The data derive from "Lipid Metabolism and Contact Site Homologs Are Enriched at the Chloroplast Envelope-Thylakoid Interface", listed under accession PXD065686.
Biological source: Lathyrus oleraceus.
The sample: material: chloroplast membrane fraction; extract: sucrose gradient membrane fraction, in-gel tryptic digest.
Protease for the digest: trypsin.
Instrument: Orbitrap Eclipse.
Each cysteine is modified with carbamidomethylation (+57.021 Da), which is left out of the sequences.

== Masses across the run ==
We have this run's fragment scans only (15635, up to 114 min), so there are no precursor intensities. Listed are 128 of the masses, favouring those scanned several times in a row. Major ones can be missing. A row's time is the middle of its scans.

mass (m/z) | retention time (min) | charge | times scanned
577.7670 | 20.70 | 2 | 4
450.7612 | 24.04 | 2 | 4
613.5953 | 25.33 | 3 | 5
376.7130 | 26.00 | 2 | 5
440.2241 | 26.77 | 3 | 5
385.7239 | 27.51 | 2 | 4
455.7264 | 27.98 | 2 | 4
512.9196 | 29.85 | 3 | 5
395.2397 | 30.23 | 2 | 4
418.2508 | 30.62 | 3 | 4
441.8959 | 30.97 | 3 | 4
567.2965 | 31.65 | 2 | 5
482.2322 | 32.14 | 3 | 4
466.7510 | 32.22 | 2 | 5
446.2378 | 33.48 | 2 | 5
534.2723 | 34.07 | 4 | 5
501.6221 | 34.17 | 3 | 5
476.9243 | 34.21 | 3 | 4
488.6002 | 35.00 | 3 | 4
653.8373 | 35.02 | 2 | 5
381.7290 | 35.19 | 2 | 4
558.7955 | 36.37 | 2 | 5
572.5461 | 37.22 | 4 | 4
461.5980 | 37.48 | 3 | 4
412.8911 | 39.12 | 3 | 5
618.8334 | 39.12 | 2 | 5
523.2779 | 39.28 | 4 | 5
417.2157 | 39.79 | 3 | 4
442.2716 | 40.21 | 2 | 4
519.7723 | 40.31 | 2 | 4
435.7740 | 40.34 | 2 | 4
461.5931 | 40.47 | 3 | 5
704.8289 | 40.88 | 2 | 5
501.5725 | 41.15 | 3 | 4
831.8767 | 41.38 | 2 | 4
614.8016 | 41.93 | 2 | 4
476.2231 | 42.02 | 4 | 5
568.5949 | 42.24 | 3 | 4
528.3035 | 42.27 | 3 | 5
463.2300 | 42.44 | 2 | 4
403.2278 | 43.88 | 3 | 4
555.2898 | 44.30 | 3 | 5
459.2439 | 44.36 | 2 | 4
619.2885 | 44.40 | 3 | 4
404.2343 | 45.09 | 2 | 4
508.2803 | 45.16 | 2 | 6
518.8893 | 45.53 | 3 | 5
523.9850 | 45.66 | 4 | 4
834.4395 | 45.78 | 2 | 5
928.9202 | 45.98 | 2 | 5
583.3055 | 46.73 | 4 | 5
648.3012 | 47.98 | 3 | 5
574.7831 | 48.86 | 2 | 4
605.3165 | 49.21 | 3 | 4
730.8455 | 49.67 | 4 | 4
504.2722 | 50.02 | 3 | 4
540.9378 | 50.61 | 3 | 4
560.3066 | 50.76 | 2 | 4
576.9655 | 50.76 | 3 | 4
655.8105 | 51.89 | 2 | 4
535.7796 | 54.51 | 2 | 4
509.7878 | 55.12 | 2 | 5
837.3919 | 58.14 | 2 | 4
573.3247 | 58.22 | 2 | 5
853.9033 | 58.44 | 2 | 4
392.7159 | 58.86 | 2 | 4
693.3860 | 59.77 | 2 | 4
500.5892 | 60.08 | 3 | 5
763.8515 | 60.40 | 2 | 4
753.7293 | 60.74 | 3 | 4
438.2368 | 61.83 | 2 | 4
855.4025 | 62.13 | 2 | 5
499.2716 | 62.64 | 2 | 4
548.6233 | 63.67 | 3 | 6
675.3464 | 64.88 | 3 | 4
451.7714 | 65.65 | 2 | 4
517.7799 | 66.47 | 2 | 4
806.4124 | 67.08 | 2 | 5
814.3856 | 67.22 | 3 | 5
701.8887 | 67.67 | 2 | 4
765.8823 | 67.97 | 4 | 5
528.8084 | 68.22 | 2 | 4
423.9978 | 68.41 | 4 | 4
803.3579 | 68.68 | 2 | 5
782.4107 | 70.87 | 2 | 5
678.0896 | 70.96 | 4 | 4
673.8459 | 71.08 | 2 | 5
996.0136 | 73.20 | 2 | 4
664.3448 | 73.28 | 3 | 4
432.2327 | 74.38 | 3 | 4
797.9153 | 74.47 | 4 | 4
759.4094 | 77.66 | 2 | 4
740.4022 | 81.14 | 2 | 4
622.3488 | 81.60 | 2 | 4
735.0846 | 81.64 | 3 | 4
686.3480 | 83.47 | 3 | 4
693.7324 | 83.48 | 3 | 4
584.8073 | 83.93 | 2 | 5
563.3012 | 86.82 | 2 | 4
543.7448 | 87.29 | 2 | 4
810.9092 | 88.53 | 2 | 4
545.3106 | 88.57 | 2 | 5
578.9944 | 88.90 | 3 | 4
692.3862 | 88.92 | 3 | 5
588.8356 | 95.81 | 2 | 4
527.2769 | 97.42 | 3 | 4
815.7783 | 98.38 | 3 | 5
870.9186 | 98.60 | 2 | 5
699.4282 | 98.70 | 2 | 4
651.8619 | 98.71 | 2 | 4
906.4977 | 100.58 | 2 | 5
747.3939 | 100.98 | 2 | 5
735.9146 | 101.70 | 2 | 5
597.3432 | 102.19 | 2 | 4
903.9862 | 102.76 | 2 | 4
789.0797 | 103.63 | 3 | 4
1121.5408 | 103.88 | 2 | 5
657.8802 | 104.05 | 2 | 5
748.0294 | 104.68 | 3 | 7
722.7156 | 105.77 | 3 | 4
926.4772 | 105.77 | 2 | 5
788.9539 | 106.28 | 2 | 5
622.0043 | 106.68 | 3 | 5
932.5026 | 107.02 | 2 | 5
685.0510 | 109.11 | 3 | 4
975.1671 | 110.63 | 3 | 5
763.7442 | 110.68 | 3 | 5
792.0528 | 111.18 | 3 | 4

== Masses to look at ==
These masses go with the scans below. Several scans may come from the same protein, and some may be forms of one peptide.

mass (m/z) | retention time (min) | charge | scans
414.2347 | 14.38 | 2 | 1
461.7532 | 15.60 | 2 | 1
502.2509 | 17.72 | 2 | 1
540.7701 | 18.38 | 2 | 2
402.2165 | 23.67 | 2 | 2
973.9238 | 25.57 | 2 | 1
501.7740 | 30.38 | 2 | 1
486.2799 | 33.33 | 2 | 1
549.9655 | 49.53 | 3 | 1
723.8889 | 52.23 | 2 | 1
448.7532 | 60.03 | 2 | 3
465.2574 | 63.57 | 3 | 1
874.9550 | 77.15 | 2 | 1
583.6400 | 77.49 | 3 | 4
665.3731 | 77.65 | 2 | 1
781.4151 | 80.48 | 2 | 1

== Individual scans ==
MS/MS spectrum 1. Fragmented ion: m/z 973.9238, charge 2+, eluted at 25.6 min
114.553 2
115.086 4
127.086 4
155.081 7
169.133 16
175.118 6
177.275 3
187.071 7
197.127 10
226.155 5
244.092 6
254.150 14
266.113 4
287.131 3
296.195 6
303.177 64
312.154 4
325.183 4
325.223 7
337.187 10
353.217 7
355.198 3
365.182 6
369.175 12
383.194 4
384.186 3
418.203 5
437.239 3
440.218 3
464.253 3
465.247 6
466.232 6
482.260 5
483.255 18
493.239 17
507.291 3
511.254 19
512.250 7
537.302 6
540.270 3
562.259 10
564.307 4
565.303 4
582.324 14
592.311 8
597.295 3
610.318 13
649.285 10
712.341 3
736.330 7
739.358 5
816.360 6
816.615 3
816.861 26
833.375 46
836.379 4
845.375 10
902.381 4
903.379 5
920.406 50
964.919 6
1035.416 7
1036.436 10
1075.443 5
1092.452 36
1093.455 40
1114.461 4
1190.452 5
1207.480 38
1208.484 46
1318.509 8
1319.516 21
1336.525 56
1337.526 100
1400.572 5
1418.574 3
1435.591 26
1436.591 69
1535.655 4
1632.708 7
Possible sequences: unidentified

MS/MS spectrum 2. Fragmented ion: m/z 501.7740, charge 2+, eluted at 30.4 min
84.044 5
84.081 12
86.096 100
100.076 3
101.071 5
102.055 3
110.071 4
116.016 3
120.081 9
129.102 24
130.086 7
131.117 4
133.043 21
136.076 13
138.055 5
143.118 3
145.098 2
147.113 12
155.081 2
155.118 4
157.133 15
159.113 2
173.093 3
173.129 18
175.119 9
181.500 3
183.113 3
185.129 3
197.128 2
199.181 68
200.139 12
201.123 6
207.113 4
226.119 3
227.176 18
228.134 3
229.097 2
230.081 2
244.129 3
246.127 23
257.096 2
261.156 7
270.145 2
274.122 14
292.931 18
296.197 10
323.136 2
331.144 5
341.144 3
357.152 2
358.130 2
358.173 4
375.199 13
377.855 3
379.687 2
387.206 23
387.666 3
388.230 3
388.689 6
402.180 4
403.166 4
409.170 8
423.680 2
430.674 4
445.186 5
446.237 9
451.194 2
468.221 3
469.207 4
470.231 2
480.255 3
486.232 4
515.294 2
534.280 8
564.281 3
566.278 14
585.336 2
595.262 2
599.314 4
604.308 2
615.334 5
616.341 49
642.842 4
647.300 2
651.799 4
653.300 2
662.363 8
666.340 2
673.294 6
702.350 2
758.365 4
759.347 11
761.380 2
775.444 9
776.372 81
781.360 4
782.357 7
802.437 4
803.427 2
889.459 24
Possible sequences:
  ILCIGANNK [99%]
Fragment ions: [(84.081, "imm K-NH3"), (86.096, "imm L/I"), (129.102, "y1-H2O"), (130.086, "y1-NH3"), (133.043, "imm C(cam)"), (147.113, "y1"), (199.181, "a2"), (227.176, "b2"), (244.129, "y2-NH3"), (246.127, "internal LC-CO"), (261.156, "y2"), (274.122, "internal LC"), (331.144, "internal CIG"), (357.152, "internal GANN"), (358.173, "y3-NH3"), (375.199, "y3"), (387.206, "b3"), (388.689, "y7^2+"), (402.180, "internal CIGA"), (446.237, "y4"), (486.232, "y5-NH3"), (599.314, "y6-NH3"), (616.341, "y6"), (759.347, "y7-NH3"), (776.372, "y7"), (889.459, "y8")]

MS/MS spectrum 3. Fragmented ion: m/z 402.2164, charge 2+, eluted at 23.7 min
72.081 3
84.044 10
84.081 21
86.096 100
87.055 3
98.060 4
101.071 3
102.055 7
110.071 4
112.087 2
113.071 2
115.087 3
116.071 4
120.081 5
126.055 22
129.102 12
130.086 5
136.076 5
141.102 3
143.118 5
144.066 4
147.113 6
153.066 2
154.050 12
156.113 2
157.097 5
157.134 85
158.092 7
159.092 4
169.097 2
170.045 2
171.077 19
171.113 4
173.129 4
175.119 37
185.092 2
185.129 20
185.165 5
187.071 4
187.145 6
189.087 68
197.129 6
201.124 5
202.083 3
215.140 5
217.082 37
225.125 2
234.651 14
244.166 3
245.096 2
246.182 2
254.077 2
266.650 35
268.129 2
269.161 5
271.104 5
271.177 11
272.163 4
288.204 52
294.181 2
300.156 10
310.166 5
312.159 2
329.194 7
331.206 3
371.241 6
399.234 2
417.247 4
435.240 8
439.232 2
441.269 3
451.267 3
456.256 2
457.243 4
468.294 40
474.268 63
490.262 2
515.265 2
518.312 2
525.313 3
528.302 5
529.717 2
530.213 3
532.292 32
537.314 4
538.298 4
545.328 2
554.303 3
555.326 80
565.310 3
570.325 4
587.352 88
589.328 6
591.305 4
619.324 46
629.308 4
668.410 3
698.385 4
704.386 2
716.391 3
Possible sequences:
  SELGEIR [99%]
Fragment ions: [(84.044, "imm E-H2O"), (86.096, "imm L/I"), (102.055, "imm E"), (112.087, "imm R-NH3"), (143.118, "internal LG-CO"), (158.092, "y1-NH3"), (171.113, "internal LG"), (175.119, "y1"), (187.071, "internal GE"), (189.087, "a2"), (217.082, "b2"), (271.177, "y2-NH3"), (288.204, "y2"), (294.181, "y5^2+"), (300.156, "internal ELG"), (312.159, "b3-H2O"), (399.234, "y3-H2O"), (417.247, "y3"), (456.256, "y4-H2O"), (457.243, "y4-NH3"), (474.268, "y4"), (570.325, "y5-NH3"), (587.352, "y5"), (698.385, "y6-H2O"), (716.391, "y6")]

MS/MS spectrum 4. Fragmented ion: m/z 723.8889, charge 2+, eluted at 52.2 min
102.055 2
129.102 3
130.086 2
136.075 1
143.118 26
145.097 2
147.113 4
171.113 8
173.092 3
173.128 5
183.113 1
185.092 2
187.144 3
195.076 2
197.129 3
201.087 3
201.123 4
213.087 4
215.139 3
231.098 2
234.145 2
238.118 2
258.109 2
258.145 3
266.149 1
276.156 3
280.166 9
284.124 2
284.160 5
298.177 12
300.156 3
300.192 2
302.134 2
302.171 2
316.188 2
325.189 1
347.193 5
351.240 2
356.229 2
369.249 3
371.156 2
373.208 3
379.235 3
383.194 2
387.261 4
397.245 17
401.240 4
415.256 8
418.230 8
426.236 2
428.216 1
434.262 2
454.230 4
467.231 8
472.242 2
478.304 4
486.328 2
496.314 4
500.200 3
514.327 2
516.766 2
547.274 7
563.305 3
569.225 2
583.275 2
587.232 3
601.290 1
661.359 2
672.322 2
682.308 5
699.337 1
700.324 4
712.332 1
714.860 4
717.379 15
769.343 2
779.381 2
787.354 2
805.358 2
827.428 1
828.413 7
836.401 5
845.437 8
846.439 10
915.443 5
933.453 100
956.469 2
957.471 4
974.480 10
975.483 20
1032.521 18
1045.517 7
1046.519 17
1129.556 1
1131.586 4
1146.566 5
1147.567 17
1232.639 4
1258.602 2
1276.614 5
Possible sequences:
  LTTVVPGTDESISK [99%]
Fragment ions: [(102.055, "imm E"), (129.102, "y1-H2O"), (130.086, "y1-NH3"), (147.113, "y1"), (187.144, "a2"), (197.129, "b2-H2O"), (215.139, "b2"), (234.145, "y2"), (284.160, "internal TTV-H2O"), (298.177, "b3-H2O"), (300.192, "internal TVV"), (302.171, "internal TTV"), (316.188, "b3"), (371.156, "internal PGTD"), (387.261, "a4"), (397.245, "b4-H2O"), (401.240, "internal TTVV"), (415.256, "b4"), (434.262, "y4"), (467.231, "y9^2+"), (486.328, "a5"), (496.314, "b5-H2O"), (500.200, "internal PGTDE"), (514.327, "b5"), (516.766, "y10^2+"), (563.305, "y5"), (587.232, "internal PGTDES"), (779.381, "y7"), (836.401, "y8"), (915.443, "y9-H2O"), (933.453, "y9"), (1032.521, "y10"), (1131.586, "y11"), (1232.639, "y12")]
Likely interfering peptide: GLETAEQGLEAAEK, charge 2, m/z 723.36; its peaks: b2 171.113, y2 276.156, b3 300.156, y3 347.193, y4 418.230, b5 472.242, y5 547.274, y7 717.379, y8 845.437, y9 974.480, y10 1045.517, y11 1146.566

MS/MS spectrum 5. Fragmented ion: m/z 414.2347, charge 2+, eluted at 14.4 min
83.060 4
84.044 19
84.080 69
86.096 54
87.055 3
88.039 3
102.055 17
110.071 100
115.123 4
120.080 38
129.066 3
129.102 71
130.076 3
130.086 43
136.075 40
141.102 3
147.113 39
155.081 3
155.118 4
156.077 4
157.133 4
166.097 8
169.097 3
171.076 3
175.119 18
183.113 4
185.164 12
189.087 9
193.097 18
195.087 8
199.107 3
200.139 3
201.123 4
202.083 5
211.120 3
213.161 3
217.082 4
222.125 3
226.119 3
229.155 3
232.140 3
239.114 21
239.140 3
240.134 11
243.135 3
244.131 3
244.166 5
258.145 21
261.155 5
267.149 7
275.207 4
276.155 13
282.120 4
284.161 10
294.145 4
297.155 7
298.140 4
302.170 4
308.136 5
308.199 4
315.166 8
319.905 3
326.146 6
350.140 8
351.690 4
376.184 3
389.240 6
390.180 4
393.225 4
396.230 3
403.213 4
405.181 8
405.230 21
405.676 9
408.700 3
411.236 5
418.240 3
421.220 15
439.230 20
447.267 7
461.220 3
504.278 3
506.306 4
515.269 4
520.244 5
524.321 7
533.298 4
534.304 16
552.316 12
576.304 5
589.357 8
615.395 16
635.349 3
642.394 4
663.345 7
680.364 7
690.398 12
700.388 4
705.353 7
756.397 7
Possible sequences:
  HTSLLEK [99%]
Fragment ions: [(84.044, "imm E-H2O"), (84.080, "imm K-NH3"), (86.096, "imm L/I"), (102.055, "imm E"), (110.071, "imm H"), (129.102, "y1-H2O"), (130.086, "y1-NH3"), (147.113, "y1"), (211.120, "a2"), (239.114, "b2"), (258.145, "y2-H2O"), (276.155, "y2"), (284.161, "internal TSL-H2O"), (302.170, "internal TSL"), (308.136, "b3-H2O"), (326.146, "b3"), (389.240, "y3"), (405.230, "prec-H2O^2+"), (411.236, "a4"), (421.220, "b4-H2O"), (439.230, "b4"), (524.321, "a5"), (534.304, "b5-H2O"), (552.316, "b5"), (589.357, "y5"), (663.345, "b6-H2O"), (690.398, "y6")]

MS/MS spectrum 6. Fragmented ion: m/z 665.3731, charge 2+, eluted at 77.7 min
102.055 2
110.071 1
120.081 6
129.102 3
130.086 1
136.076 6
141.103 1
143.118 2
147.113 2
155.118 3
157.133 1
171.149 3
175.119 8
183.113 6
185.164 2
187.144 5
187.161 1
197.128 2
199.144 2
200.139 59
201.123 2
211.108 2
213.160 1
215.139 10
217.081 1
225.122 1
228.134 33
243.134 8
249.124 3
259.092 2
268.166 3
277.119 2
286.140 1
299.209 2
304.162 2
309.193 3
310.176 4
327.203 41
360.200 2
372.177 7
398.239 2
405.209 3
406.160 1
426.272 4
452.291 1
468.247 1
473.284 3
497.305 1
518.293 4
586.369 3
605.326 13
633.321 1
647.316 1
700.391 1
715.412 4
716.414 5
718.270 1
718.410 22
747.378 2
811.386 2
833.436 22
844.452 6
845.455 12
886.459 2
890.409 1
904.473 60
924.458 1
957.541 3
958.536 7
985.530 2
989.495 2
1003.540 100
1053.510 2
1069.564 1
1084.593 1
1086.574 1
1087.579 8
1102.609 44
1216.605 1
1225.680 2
Possible sequences:
  NLVVADLSLTER [99%]
Fragment ions: [(102.055, "imm E"), (171.149, "internal VV-CO"), (175.119, "y1"), (183.113, "internal LS-H2O"), (185.164, "internal LV-CO"), (187.144, "internal LT-CO"), (197.128, "internal LT-H2O"), (199.144, "internal VV"), (200.139, "a2"), (201.123, "internal LS"), (211.108, "b2-NH3"), (213.160, "internal LV"), (215.139, "internal LT"), (228.134, "b2"), (286.140, "internal VAD"), (299.209, "a3"), (304.162, "y2"), (309.193, "b3-H2O"), (310.176, "b3-NH3"), (327.203, "b3"), (405.209, "y3"), (426.272, "b4"), (497.305, "b5"), (518.293, "y4"), (605.326, "y5"), (718.410, "y6"), (833.436, "y7"), (886.459, "y8-H2O"), (904.473, "y8"), (985.530, "y9-H2O"), (1003.540, "y9"), (1084.593, "y10-H2O"), (1102.609, "y10")]

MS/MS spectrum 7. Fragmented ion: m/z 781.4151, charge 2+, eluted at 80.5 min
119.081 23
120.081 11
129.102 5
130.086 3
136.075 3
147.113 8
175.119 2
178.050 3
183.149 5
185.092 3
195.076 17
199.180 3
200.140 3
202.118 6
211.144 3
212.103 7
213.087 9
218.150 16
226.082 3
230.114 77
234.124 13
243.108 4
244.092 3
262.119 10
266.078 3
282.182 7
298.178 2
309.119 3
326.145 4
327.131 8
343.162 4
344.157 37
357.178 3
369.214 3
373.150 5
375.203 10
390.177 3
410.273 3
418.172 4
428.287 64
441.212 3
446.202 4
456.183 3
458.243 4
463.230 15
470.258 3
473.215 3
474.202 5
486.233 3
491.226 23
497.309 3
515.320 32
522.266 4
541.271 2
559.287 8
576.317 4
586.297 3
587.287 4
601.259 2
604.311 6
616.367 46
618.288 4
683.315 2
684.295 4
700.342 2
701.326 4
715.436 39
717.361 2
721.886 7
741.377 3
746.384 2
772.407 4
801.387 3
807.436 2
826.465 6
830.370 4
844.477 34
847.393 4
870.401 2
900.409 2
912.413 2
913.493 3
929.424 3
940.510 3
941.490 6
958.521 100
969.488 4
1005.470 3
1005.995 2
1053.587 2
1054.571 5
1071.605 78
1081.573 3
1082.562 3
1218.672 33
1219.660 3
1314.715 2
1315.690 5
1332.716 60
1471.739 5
Possible sequences:
  TQNFLNEVTSPLAK [99%]
Fragment ions: [(120.081, "imm F"), (129.102, "y1-H2O"), (130.086, "y1-NH3"), (147.113, "y1"), (183.149, "internal PL-CO"), (185.092, "internal SP"), (200.140, "y2-H2O"), (202.118, "a2"), (211.144, "internal PL"), (212.103, "b2-H2O"), (213.087, "b2-NH3"), (218.150, "y2"), (226.082, "internal NE-H2O"), (230.114, "b2"), (234.124, "internal NF-CO"), (243.108, "internal QN"), (244.092, "internal NE"), (262.119, "internal NF"), (282.182, "internal PLA"), (298.178, "internal SPL"), (326.145, "b3-H2O"), (327.131, "b3-NH3"), (343.162, "internal NEV"), (344.157, "b3"), (357.178, "internal LNE"), (369.214, "internal SPLA"), (375.203, "internal NFL"), (390.177, "internal QNF"), (410.273, "y4-H2O"), (428.287, "y4"), (463.230, "a4"), (473.215, "b4-H2O"), (474.202, "b4-NH3"), (491.226, "b4"), (497.309, "y5-H2O"), (515.320, "y5"), (576.317, "a5"), (586.297, "b5-H2O"), (587.287, "b5-NH3"), (604.311, "b5"), (616.367, "y6"), (700.342, "b6-H2O"), (701.326, "b6-NH3"), (715.436, "y7"), (721.886, "y13-H2O^2+"), (772.407, "prec-H2O^2+"), (826.465, "y8-H2O"), (830.370, "b7-NH3"), (844.477, "y8"), (847.393, "b7"), (940.510, "y9-H2O"), (941.490, "y9-NH3"), (958.521, "y9"), (1053.587, "y10-H2O"), (1054.571, "y10-NH3"), (1071.605, "y10"), (1218.672, "y11"), (1314.715, "y12-H2O"), (1315.690, "y12-NH3"), (1332.716, "y12")]

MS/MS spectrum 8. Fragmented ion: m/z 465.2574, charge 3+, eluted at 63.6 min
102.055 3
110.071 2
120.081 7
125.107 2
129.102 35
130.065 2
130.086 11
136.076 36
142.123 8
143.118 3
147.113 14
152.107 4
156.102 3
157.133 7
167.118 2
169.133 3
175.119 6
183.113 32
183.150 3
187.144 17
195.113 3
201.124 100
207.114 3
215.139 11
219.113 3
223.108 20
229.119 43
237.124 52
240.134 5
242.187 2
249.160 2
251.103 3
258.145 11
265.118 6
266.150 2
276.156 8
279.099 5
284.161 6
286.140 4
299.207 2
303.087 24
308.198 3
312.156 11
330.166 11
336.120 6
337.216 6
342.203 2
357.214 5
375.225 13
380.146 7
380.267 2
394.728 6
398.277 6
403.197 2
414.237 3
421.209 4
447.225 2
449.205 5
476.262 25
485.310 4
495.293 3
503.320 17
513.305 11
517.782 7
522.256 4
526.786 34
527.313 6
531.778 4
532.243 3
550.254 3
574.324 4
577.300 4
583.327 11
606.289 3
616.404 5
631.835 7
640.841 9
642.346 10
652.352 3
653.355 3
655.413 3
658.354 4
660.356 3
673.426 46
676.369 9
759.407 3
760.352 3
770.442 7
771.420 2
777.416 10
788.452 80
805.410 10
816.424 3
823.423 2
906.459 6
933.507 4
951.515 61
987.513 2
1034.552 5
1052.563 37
Possible sequences:
  LDLTYDGLKVEK [99%]
Fragment ions: [(102.055, "imm E"), (129.102, "y1-H2O"), (130.086, "y1-NH3"), (136.076, "imm Y"), (147.113, "y1"), (187.144, "internal LT-CO"), (201.124, "a2"), (215.139, "internal LT"), (229.119, "b2"), (237.124, "internal TY-CO"), (242.187, "internal LK"), (251.103, "internal YD-CO"), (258.145, "y2-H2O"), (265.118, "internal TY"), (276.156, "y2"), (279.099, "internal YD"), (286.140, "internal DGL"), (299.207, "internal GLK"), (312.156, "internal DLT-H2O"), (330.166, "internal DLT"), (336.120, "internal YDG"), (337.216, "y6^2+"), (342.203, "b3"), (357.214, "y3-H2O"), (375.225, "y3"), (380.146, "internal TYD"), (394.728, "y7^2+"), (398.277, "internal GLKV"), (414.237, "internal DGLK"), (449.205, "internal YDGL"), (476.262, "y8^2+"), (485.310, "y4-H2O"), (503.320, "y4"), (517.782, "y9-H2O^2+"), (526.786, "y9^2+"), (574.324, "y10-H2O^2+"), (583.327, "y10^2+"), (616.404, "y5"), (631.835, "y11-H2O^2+"), (640.841, "y11^2+"), (655.413, "y6-H2O"), (673.426, "y6"), (760.352, "b7-H2O"), (770.442, "y7-H2O"), (771.420, "y7-NH3"), (788.452, "y7"), (933.507, "y8-H2O"), (951.515, "y8"), (1034.552, "y9-H2O"), (1052.563, "y9")]

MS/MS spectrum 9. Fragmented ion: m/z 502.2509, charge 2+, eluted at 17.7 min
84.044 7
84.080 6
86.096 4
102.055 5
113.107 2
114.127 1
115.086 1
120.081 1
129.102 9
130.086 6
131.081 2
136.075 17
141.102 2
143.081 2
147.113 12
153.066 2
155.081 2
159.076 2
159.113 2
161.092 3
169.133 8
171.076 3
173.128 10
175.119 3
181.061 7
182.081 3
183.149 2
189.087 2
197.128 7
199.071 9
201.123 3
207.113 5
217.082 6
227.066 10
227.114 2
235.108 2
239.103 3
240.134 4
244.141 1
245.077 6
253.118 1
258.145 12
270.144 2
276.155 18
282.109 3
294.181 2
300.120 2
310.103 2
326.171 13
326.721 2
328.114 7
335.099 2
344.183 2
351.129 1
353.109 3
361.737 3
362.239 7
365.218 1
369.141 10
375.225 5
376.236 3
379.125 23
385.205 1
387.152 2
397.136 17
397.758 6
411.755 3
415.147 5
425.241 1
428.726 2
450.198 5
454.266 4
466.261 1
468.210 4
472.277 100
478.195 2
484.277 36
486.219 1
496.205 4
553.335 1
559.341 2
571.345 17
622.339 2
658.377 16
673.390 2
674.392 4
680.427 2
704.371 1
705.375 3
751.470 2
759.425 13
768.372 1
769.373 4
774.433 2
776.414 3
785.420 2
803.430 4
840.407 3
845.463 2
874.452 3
Possible sequences:
  EDTSVPVEK [99%]
Fragment ions: [(84.044, "imm E-H2O"), (84.080, "imm K-NH3"), (102.055, "a1"), (129.102, "y1-H2O"), (130.086, "y1-NH3"), (147.113, "y1"), (161.092, "internal TS-CO"), (169.133, "internal VP-CO"), (171.076, "internal TS-H2O"), (189.087, "internal TS"), (197.128, "internal VP"), (217.082, "a2"), (227.066, "b2-H2O"), (245.077, "b2"), (258.145, "y2-H2O"), (276.155, "y2"), (326.171, "internal PVE"), (328.114, "b3-H2O"), (375.225, "y3"), (385.205, "internal TSVP"), (415.147, "b4-H2O"), (425.241, "internal VPVE"), (428.726, "y8-H2O^2+"), (454.266, "y4-H2O"), (472.277, "y4"), (553.335, "y5-H2O"), (571.345, "y5"), (658.377, "y6"), (759.425, "y7"), (874.452, "y8")]

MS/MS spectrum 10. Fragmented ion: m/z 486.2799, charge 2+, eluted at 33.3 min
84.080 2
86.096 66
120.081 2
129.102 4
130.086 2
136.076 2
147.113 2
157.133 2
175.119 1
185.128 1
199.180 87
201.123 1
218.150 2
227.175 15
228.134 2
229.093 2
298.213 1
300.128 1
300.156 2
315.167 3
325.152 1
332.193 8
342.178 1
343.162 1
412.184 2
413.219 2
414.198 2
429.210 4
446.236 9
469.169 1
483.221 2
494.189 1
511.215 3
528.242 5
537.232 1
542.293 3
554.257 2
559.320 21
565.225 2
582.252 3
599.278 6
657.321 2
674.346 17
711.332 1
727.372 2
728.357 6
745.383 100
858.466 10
Possible sequences:
  LIADLNNAK [99%]
Fragment ions: [(84.080, "imm K-NH3"), (86.096, "imm L/I"), (129.102, "y1-H2O"), (130.086, "y1-NH3"), (147.113, "y1"), (157.133, "internal IA-CO"), (185.128, "internal IA"), (199.180, "a2"), (201.123, "y2-NH3"), (218.150, "y2"), (227.175, "b2"), (228.134, "internal LN"), (229.093, "internal NN"), (298.213, "b3"), (300.128, "internal NNA"), (300.156, "internal IAD"), (315.167, "y3-NH3"), (332.193, "y3"), (342.178, "internal LNN"), (343.162, "internal DLN"), (414.198, "internal ADLN"), (429.210, "y4-NH3"), (446.236, "y4"), (542.293, "y5-NH3"), (559.320, "y5"), (657.321, "y6-NH3"), (674.346, "y6"), (727.372, "y7-H2O"), (728.357, "y7-NH3"), (745.383, "y7"), (858.466, "y8")]

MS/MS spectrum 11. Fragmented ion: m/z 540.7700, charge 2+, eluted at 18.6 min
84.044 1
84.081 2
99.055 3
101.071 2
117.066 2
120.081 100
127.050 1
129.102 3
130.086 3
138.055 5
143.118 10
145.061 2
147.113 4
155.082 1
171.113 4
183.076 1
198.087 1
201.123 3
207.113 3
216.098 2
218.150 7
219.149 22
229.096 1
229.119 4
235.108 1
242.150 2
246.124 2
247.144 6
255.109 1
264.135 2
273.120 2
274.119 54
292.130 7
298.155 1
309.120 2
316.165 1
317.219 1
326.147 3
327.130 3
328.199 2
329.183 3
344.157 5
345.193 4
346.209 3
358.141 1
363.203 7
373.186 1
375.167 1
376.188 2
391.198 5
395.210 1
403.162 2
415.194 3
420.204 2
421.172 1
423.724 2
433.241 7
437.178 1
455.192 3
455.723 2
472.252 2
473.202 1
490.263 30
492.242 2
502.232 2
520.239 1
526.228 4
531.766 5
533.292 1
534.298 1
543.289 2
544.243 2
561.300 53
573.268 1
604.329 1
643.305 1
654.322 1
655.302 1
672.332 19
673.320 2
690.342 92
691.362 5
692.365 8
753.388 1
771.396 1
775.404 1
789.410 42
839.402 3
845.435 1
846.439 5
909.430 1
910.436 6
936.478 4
Possible sequences:
  GSFVEAGSQAK [99%]
Fragment ions: [(84.044, "imm E-H2O"), (84.081, "imm K-NH3"), (101.071, "imm Q"), (117.066, "a2"), (120.081, "imm F"), (127.050, "b2-H2O"), (129.102, "y1-H2O"), (130.086, "y1-NH3"), (145.061, "b2"), (147.113, "y1"), (198.087, "internal SQ-H2O"), (201.123, "y2-NH3"), (207.113, "internal SF-CO"), (216.098, "internal SQ"), (218.150, "y2"), (219.149, "internal FV-CO"), (229.119, "internal VE"), (235.108, "internal SF"), (247.144, "internal FV"), (255.109, "internal GSQ-H2O"), (264.135, "a3"), (273.120, "internal GSQ"), (274.119, "b3-H2O"), (292.130, "b3"), (328.199, "y3-H2O"), (329.183, "y3-NH3"), (344.157, "internal AGSQ"), (346.209, "y3"), (363.203, "a4"), (373.186, "b4-H2O"), (376.188, "internal FVE"), (391.198, "b4"), (395.210, "y8^2+"), (433.241, "y4"), (472.252, "y5-H2O"), (490.263, "y5"), (502.232, "b5-H2O"), (520.239, "b5"), (531.766, "prec-H2O^2+"), (543.289, "y6-H2O"), (561.300, "y6"), (573.268, "b6-H2O"), (672.332, "y7-H2O"), (673.320, "y7-NH3"), (690.342, "y7"), (771.396, "y8-H2O"), (789.410, "y8"), (936.478, "y9")]
Likely interfering peptide: AVAM(+15.99)SATDGLK, charge 2, m/z 540.27; its peaks: b2 171.113, b3 242.150, y3 317.219, y5 533.292, y6 604.329, y7 691.362, y9 909.430

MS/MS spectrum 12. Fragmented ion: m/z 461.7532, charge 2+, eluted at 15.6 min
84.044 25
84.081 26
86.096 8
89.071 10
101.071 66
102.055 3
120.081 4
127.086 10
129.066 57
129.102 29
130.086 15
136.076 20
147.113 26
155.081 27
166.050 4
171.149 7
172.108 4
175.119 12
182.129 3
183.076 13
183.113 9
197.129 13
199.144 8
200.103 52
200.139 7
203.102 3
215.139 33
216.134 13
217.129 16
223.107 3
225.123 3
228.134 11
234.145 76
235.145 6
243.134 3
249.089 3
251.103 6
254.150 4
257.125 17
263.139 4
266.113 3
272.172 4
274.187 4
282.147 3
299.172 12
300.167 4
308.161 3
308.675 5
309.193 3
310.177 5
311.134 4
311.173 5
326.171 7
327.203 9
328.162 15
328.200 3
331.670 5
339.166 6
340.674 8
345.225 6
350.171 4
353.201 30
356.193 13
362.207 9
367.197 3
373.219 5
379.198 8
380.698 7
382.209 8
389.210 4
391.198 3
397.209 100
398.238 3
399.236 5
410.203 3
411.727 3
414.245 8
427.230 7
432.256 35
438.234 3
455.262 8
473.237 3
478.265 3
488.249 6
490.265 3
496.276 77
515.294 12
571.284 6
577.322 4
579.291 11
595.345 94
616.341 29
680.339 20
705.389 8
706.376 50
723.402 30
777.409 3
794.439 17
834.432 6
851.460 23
Possible sequences:
  AGAQVVYSK [99%]
Fragment ions: [(84.044, "imm Q-NH3"), (84.081, "imm K-NH3"), (101.071, "a2"), (129.066, "b2"), (129.102, "y1-H2O"), (130.086, "y1-NH3"), (136.076, "imm Y"), (147.113, "y1"), (171.149, "internal VV-CO"), (172.108, "a3"), (199.144, "internal VV"), (200.103, "b3"), (200.139, "internal QV-CO"), (216.134, "y2-H2O"), (223.107, "internal YS-CO"), (228.134, "internal QV"), (234.145, "y2"), (235.145, "internal VY-CO"), (251.103, "internal YS"), (257.125, "internal GAQ"), (263.139, "internal VY"), (299.172, "internal AQV"), (300.167, "a4"), (311.134, "b4-NH3"), (327.203, "internal QVV"), (328.162, "b4"), (350.171, "internal VYS"), (353.201, "y6-H2O^2+"), (356.193, "internal GAQV"), (362.207, "y6^2+"), (379.198, "y3-H2O"), (389.210, "y7-NH3^2+"), (397.209, "y3"), (398.238, "internal AQVV"), (399.236, "a5"), (410.203, "b5-NH3"), (427.230, "b5"), (478.265, "y4-H2O"), (490.265, "internal QVVY"), (496.276, "y4"), (595.345, "y5"), (705.389, "y6-H2O"), (706.376, "y6-NH3"), (723.402, "y6"), (777.409, "y7-NH3"), (794.439, "y7"), (834.432, "y8-NH3"), (851.460, "y8")]
Likely interfering peptide: EITM(+15.99)SAVR, charge 2, m/z 461.74; its peaks: y1 175.119, b2 243.134, y2 274.187, y3 345.225, y4 432.256, y5 579.291, y6 680.339

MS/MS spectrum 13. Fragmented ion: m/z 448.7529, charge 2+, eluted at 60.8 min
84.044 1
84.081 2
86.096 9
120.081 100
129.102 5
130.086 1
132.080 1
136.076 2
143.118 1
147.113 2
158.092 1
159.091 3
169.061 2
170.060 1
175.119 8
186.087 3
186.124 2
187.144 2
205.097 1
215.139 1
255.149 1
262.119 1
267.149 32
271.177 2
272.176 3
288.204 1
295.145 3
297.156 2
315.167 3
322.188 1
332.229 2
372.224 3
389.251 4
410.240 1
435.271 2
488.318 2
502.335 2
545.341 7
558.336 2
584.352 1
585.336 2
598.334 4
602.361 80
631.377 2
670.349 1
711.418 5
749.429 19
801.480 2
Possible sequences:
  FFGGVTIR [99%]
Fragment ions: [(86.096, "imm L/I"), (120.081, "imm F"), (158.092, "y1-NH3"), (175.119, "y1"), (187.144, "internal TI-CO"), (205.097, "internal FG"), (215.139, "internal TI"), (262.119, "internal FGG"), (267.149, "a2"), (271.177, "y2-NH3"), (288.204, "y2"), (295.145, "b2"), (315.167, "internal GGVT"), (372.224, "y3-NH3"), (389.251, "y3"), (488.318, "y4"), (545.341, "y5"), (584.352, "y6-H2O"), (585.336, "y6-NH3"), (602.361, "y6"), (749.429, "y7")]

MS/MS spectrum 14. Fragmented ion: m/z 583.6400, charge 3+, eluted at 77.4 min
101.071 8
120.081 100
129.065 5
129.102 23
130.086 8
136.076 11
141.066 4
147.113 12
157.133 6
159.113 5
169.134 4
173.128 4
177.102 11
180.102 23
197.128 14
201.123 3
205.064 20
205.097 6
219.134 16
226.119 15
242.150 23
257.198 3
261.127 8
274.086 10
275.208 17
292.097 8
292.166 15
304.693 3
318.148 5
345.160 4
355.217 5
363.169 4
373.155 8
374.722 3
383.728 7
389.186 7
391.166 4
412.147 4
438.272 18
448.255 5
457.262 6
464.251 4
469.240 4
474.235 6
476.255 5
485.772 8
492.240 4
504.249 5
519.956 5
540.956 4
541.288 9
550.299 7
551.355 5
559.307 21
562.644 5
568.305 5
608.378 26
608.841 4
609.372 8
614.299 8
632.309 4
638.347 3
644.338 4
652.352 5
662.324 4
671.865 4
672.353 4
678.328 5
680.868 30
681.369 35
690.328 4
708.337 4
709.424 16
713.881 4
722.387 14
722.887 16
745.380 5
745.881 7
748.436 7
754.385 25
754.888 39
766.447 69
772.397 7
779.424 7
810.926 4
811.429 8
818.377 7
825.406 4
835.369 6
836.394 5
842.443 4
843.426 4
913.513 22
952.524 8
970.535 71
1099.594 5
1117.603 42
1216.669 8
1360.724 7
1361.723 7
Possible sequences:
  GALM(+15.99)GSVFGFGTGLYKK [99%]
Fragment ions: [(101.071, "a2"), (120.081, "imm F"), (129.065, "b2"), (129.102, "y1-H2O"), (130.086, "y1-NH3"), (136.076, "imm Y"), (147.113, "y1"), (177.102, "internal FG-CO"), (205.064, "internal M(+15.99)G"), (205.097, "internal FG"), (242.150, "b3"), (257.198, "y2-H2O"), (261.127, "internal LM(+15.99)"), (274.086, "internal M(+15.99)GS-H2O"), (275.208, "y2"), (292.097, "internal M(+15.99)GS"), (292.166, "internal YK"), (304.693, "y5^2+"), (318.148, "internal LM(+15.99)G"), (355.217, "y6^2+"), (363.169, "internal GFGT"), (374.722, "y7-H2O^2+"), (383.728, "y7^2+"), (389.186, "b4"), (391.166, "internal M(+15.99)GSV"), (438.272, "y3"), (448.255, "y8-H2O^2+"), (457.262, "y8^2+"), (469.240, "b6-CH4SO"), (485.772, "y9^2+"), (540.956, "y15^3+"), (550.299, "y10-H2O^2+"), (551.355, "y4"), (559.307, "y10^2+"), (568.305, "b7-CH4SO"), (608.378, "y5"), (608.841, "y11^2+"), (614.299, "b7-H2O"), (632.309, "b7"), (652.352, "y12^2+"), (671.865, "y13-H2O^2+"), (672.353, "y13-NH3^2+"), (680.868, "y13^2+"), (681.369, "y13^2+ isotope"), (709.424, "y6"), (722.387, "y14-CH4SO^2+"), (722.887, "y14-CH4SO^2+ isotope"), (745.380, "y14-H2O^2+"), (745.881, "y14-H2O^2+ isotope"), (748.436, "y7-H2O"), (754.385, "y14^2+"), (754.888, "y14^2+ isotope"), (766.447, "y7"), (772.397, "b9-CH4SO"), (810.926, "y15^2+"), (811.429, "y15^2+ isotope"), (836.394, "b9"), (913.513, "y8"), (952.524, "y9-H2O"), (970.535, "y9"), (1099.594, "y10-H2O"), (1117.603, "y10"), (1216.669, "y11"), (1360.724, "y13"), (1361.723, "y13 isotope")]

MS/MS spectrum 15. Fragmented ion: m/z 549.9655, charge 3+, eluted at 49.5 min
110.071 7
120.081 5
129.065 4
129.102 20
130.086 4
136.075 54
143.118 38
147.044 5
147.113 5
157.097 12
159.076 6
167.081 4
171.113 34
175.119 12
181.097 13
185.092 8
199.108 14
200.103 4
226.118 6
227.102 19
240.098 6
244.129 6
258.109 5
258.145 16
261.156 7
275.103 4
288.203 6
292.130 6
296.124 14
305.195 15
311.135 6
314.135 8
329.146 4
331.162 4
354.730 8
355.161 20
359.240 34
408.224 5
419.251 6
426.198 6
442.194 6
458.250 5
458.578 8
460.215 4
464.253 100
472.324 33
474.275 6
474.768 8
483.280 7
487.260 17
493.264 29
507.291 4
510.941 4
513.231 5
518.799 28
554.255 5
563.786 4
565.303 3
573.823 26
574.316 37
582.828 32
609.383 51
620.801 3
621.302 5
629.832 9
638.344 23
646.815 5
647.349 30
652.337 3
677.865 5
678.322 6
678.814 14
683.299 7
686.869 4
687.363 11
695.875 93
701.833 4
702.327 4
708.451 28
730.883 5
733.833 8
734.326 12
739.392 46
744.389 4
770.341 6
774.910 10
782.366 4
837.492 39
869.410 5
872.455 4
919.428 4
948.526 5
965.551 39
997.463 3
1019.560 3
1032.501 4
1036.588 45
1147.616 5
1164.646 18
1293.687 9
Possible sequences:
  VASPEQAQEVHIALR [99%]
Fragment ions: [(110.071, "imm H"), (143.118, "a2"), (157.097, "internal SP-CO"), (159.076, "internal AS"), (167.081, "internal SP-H2O"), (171.113, "b2"), (175.119, "y1"), (185.092, "internal SP"), (199.108, "internal PE-CO"), (200.103, "internal QA"), (227.102, "internal PE"), (240.098, "internal EQ-H2O"), (258.109, "internal EQ"), (258.145, "b3"), (288.203, "y2"), (296.124, "internal SPE-H2O"), (305.195, "y5^2+"), (311.135, "internal EQA-H2O"), (314.135, "internal SPE"), (329.146, "internal EQA"), (354.730, "y6^2+"), (355.161, "internal PEQ"), (359.240, "y3"), (419.251, "y7^2+"), (426.198, "internal PEQA"), (442.194, "internal SPEQ"), (464.253, "y12^3+"), (472.324, "y4"), (474.275, "y8-H2O^2+"), (474.768, "y8-NH3^2+"), (483.280, "y8^2+"), (493.264, "y13^3+"), (518.799, "y9^2+"), (554.255, "internal PEQAQ"), (573.823, "y10-H2O^2+"), (574.316, "y10-NH3^2+"), (582.828, "y10^2+"), (609.383, "y5"), (638.344, "y11-H2O^2+"), (647.349, "y11^2+"), (683.299, "internal PEQAQE"), (686.869, "y12-H2O^2+"), (687.363, "y12-NH3^2+"), (695.875, "y12^2+"), (708.451, "y6"), (730.883, "y13-NH3^2+"), (739.392, "y13^2+"), (774.910, "y14^2+"), (837.492, "y7"), (948.526, "y8-NH3"), (965.551, "y8"), (1019.560, "y9-NH3"), (1036.588, "y9"), (1147.616, "y10-NH3"), (1164.646, "y10"), (1293.687, "y11")]

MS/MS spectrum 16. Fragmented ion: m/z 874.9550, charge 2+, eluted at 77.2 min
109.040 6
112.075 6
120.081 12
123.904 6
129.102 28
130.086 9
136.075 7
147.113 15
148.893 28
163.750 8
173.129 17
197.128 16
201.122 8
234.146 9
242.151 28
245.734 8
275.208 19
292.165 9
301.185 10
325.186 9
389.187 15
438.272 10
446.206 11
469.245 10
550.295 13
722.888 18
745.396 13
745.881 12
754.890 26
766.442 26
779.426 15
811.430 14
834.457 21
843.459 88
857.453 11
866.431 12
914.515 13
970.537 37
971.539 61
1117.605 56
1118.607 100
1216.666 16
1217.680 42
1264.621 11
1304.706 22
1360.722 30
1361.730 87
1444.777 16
Same neutral mass as scan 14, at another charge and at about the same time. The peaks in common include that scan's y1, y2, y3, y7, y9, y10, y11 and y13.
Possible sequences:
  GALM(+15.99)GSVFGFGTGLYKK [99%]
Fragment ions: [(120.081, "imm F"), (129.102, "y1-H2O"), (130.086, "y1-NH3"), (136.075, "imm Y"), (147.113, "y1"), (242.151, "b3"), (275.208, "y2"), (325.186, "b4-CH4SO"), (389.187, "b4"), (438.272, "y3"), (446.206, "b5"), (550.295, "y10-H2O^2+"), (745.881, "y14-NH3^2+"), (766.442, "y7"), (866.431, "prec-NH3^2+"), (970.537, "y9"), (1117.605, "y10"), (1216.666, "y11"), (1360.722, "y13")]

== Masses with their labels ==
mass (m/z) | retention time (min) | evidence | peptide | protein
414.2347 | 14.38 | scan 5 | HTSLLEK | Dehydrin (A0A9D5AE83)
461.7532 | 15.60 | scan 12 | AGAQVVYSK | 20 kDa chaperonin, chloroplastic (A0A9D4X7V9)
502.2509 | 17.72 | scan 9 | EDTSVPVEK | Dehydrin (A0A9D5AE83)
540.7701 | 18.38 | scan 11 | GSFVEAGSQAK | Uncharacterized protein (A0A9D4Y4L1)
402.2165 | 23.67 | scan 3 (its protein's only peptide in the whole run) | SELGEIR | Uncharacterized protein (A0A9D4YJ12) (rests on one peptide)
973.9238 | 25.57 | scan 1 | not assigned | -
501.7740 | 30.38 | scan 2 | ILCIGANNK | Uncharacterized protein (A0A9D5H117)
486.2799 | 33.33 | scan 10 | LIADLNNAK | Triosephosphate isomerase, chloroplastic (A0A9D5B0R7)
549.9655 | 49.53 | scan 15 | VASPEQAQEVHIALR | Triosephosphate isomerase, chloroplastic (A0A9D5B0R7)
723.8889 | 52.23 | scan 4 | LTTVVPGTDESISK | ACT domain-containing protein (A0A9D4ZTD7)
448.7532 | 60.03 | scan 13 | FFGGVTIR | Uncharacterized protein (A0A9D5H117)
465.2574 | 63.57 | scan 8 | LDLTYDGLKVEK | Uncharacterized protein (A0A9D5H117)
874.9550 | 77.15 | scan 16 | GALM(+15.99)GSVFGFGTGLYKK | Uncharacterized protein (A0A9D4Y4L1)
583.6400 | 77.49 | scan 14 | GALM(+15.99)GSVFGFGTGLYKK | Uncharacterized protein (A0A9D4Y4L1)
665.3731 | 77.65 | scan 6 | NLVVADLSLTER | Uncharacterized protein (A0A9D5H117)
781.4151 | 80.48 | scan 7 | TQNFLNEVTSPLAK | Uncharacterized protein (A0A9D5H117)

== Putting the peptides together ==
- Scans 2, 6, 7, 8 and 13: 5 peptides of Uncharacterized protein (KIW84_015818, A0A9D5H117). These scans cover residues 64-77, 283-291, 330-341, 543-554 and 660-667 of its 810 residues.
- Scans 5 and 9: 2 peptides of Dehydrin (KIW84_050139, A0A9D5AE83). These scans cover residues 75-81 and 113-121 of its 216 residues.
- Scans 10 and 15: 2 peptides of Triosephosphate isomerase, chloroplastic (KIW84_031555, A0A9D5B0R7). These scans cover residues 80-88 and 231-245 of its 311 residues.
- Scans 11, 14 and 16: 2 peptides of Uncharacterized protein (KIW84_020287, A0A9D4Y4L1). These scans cover residues 47-63 and 68-78 of its 202 residues.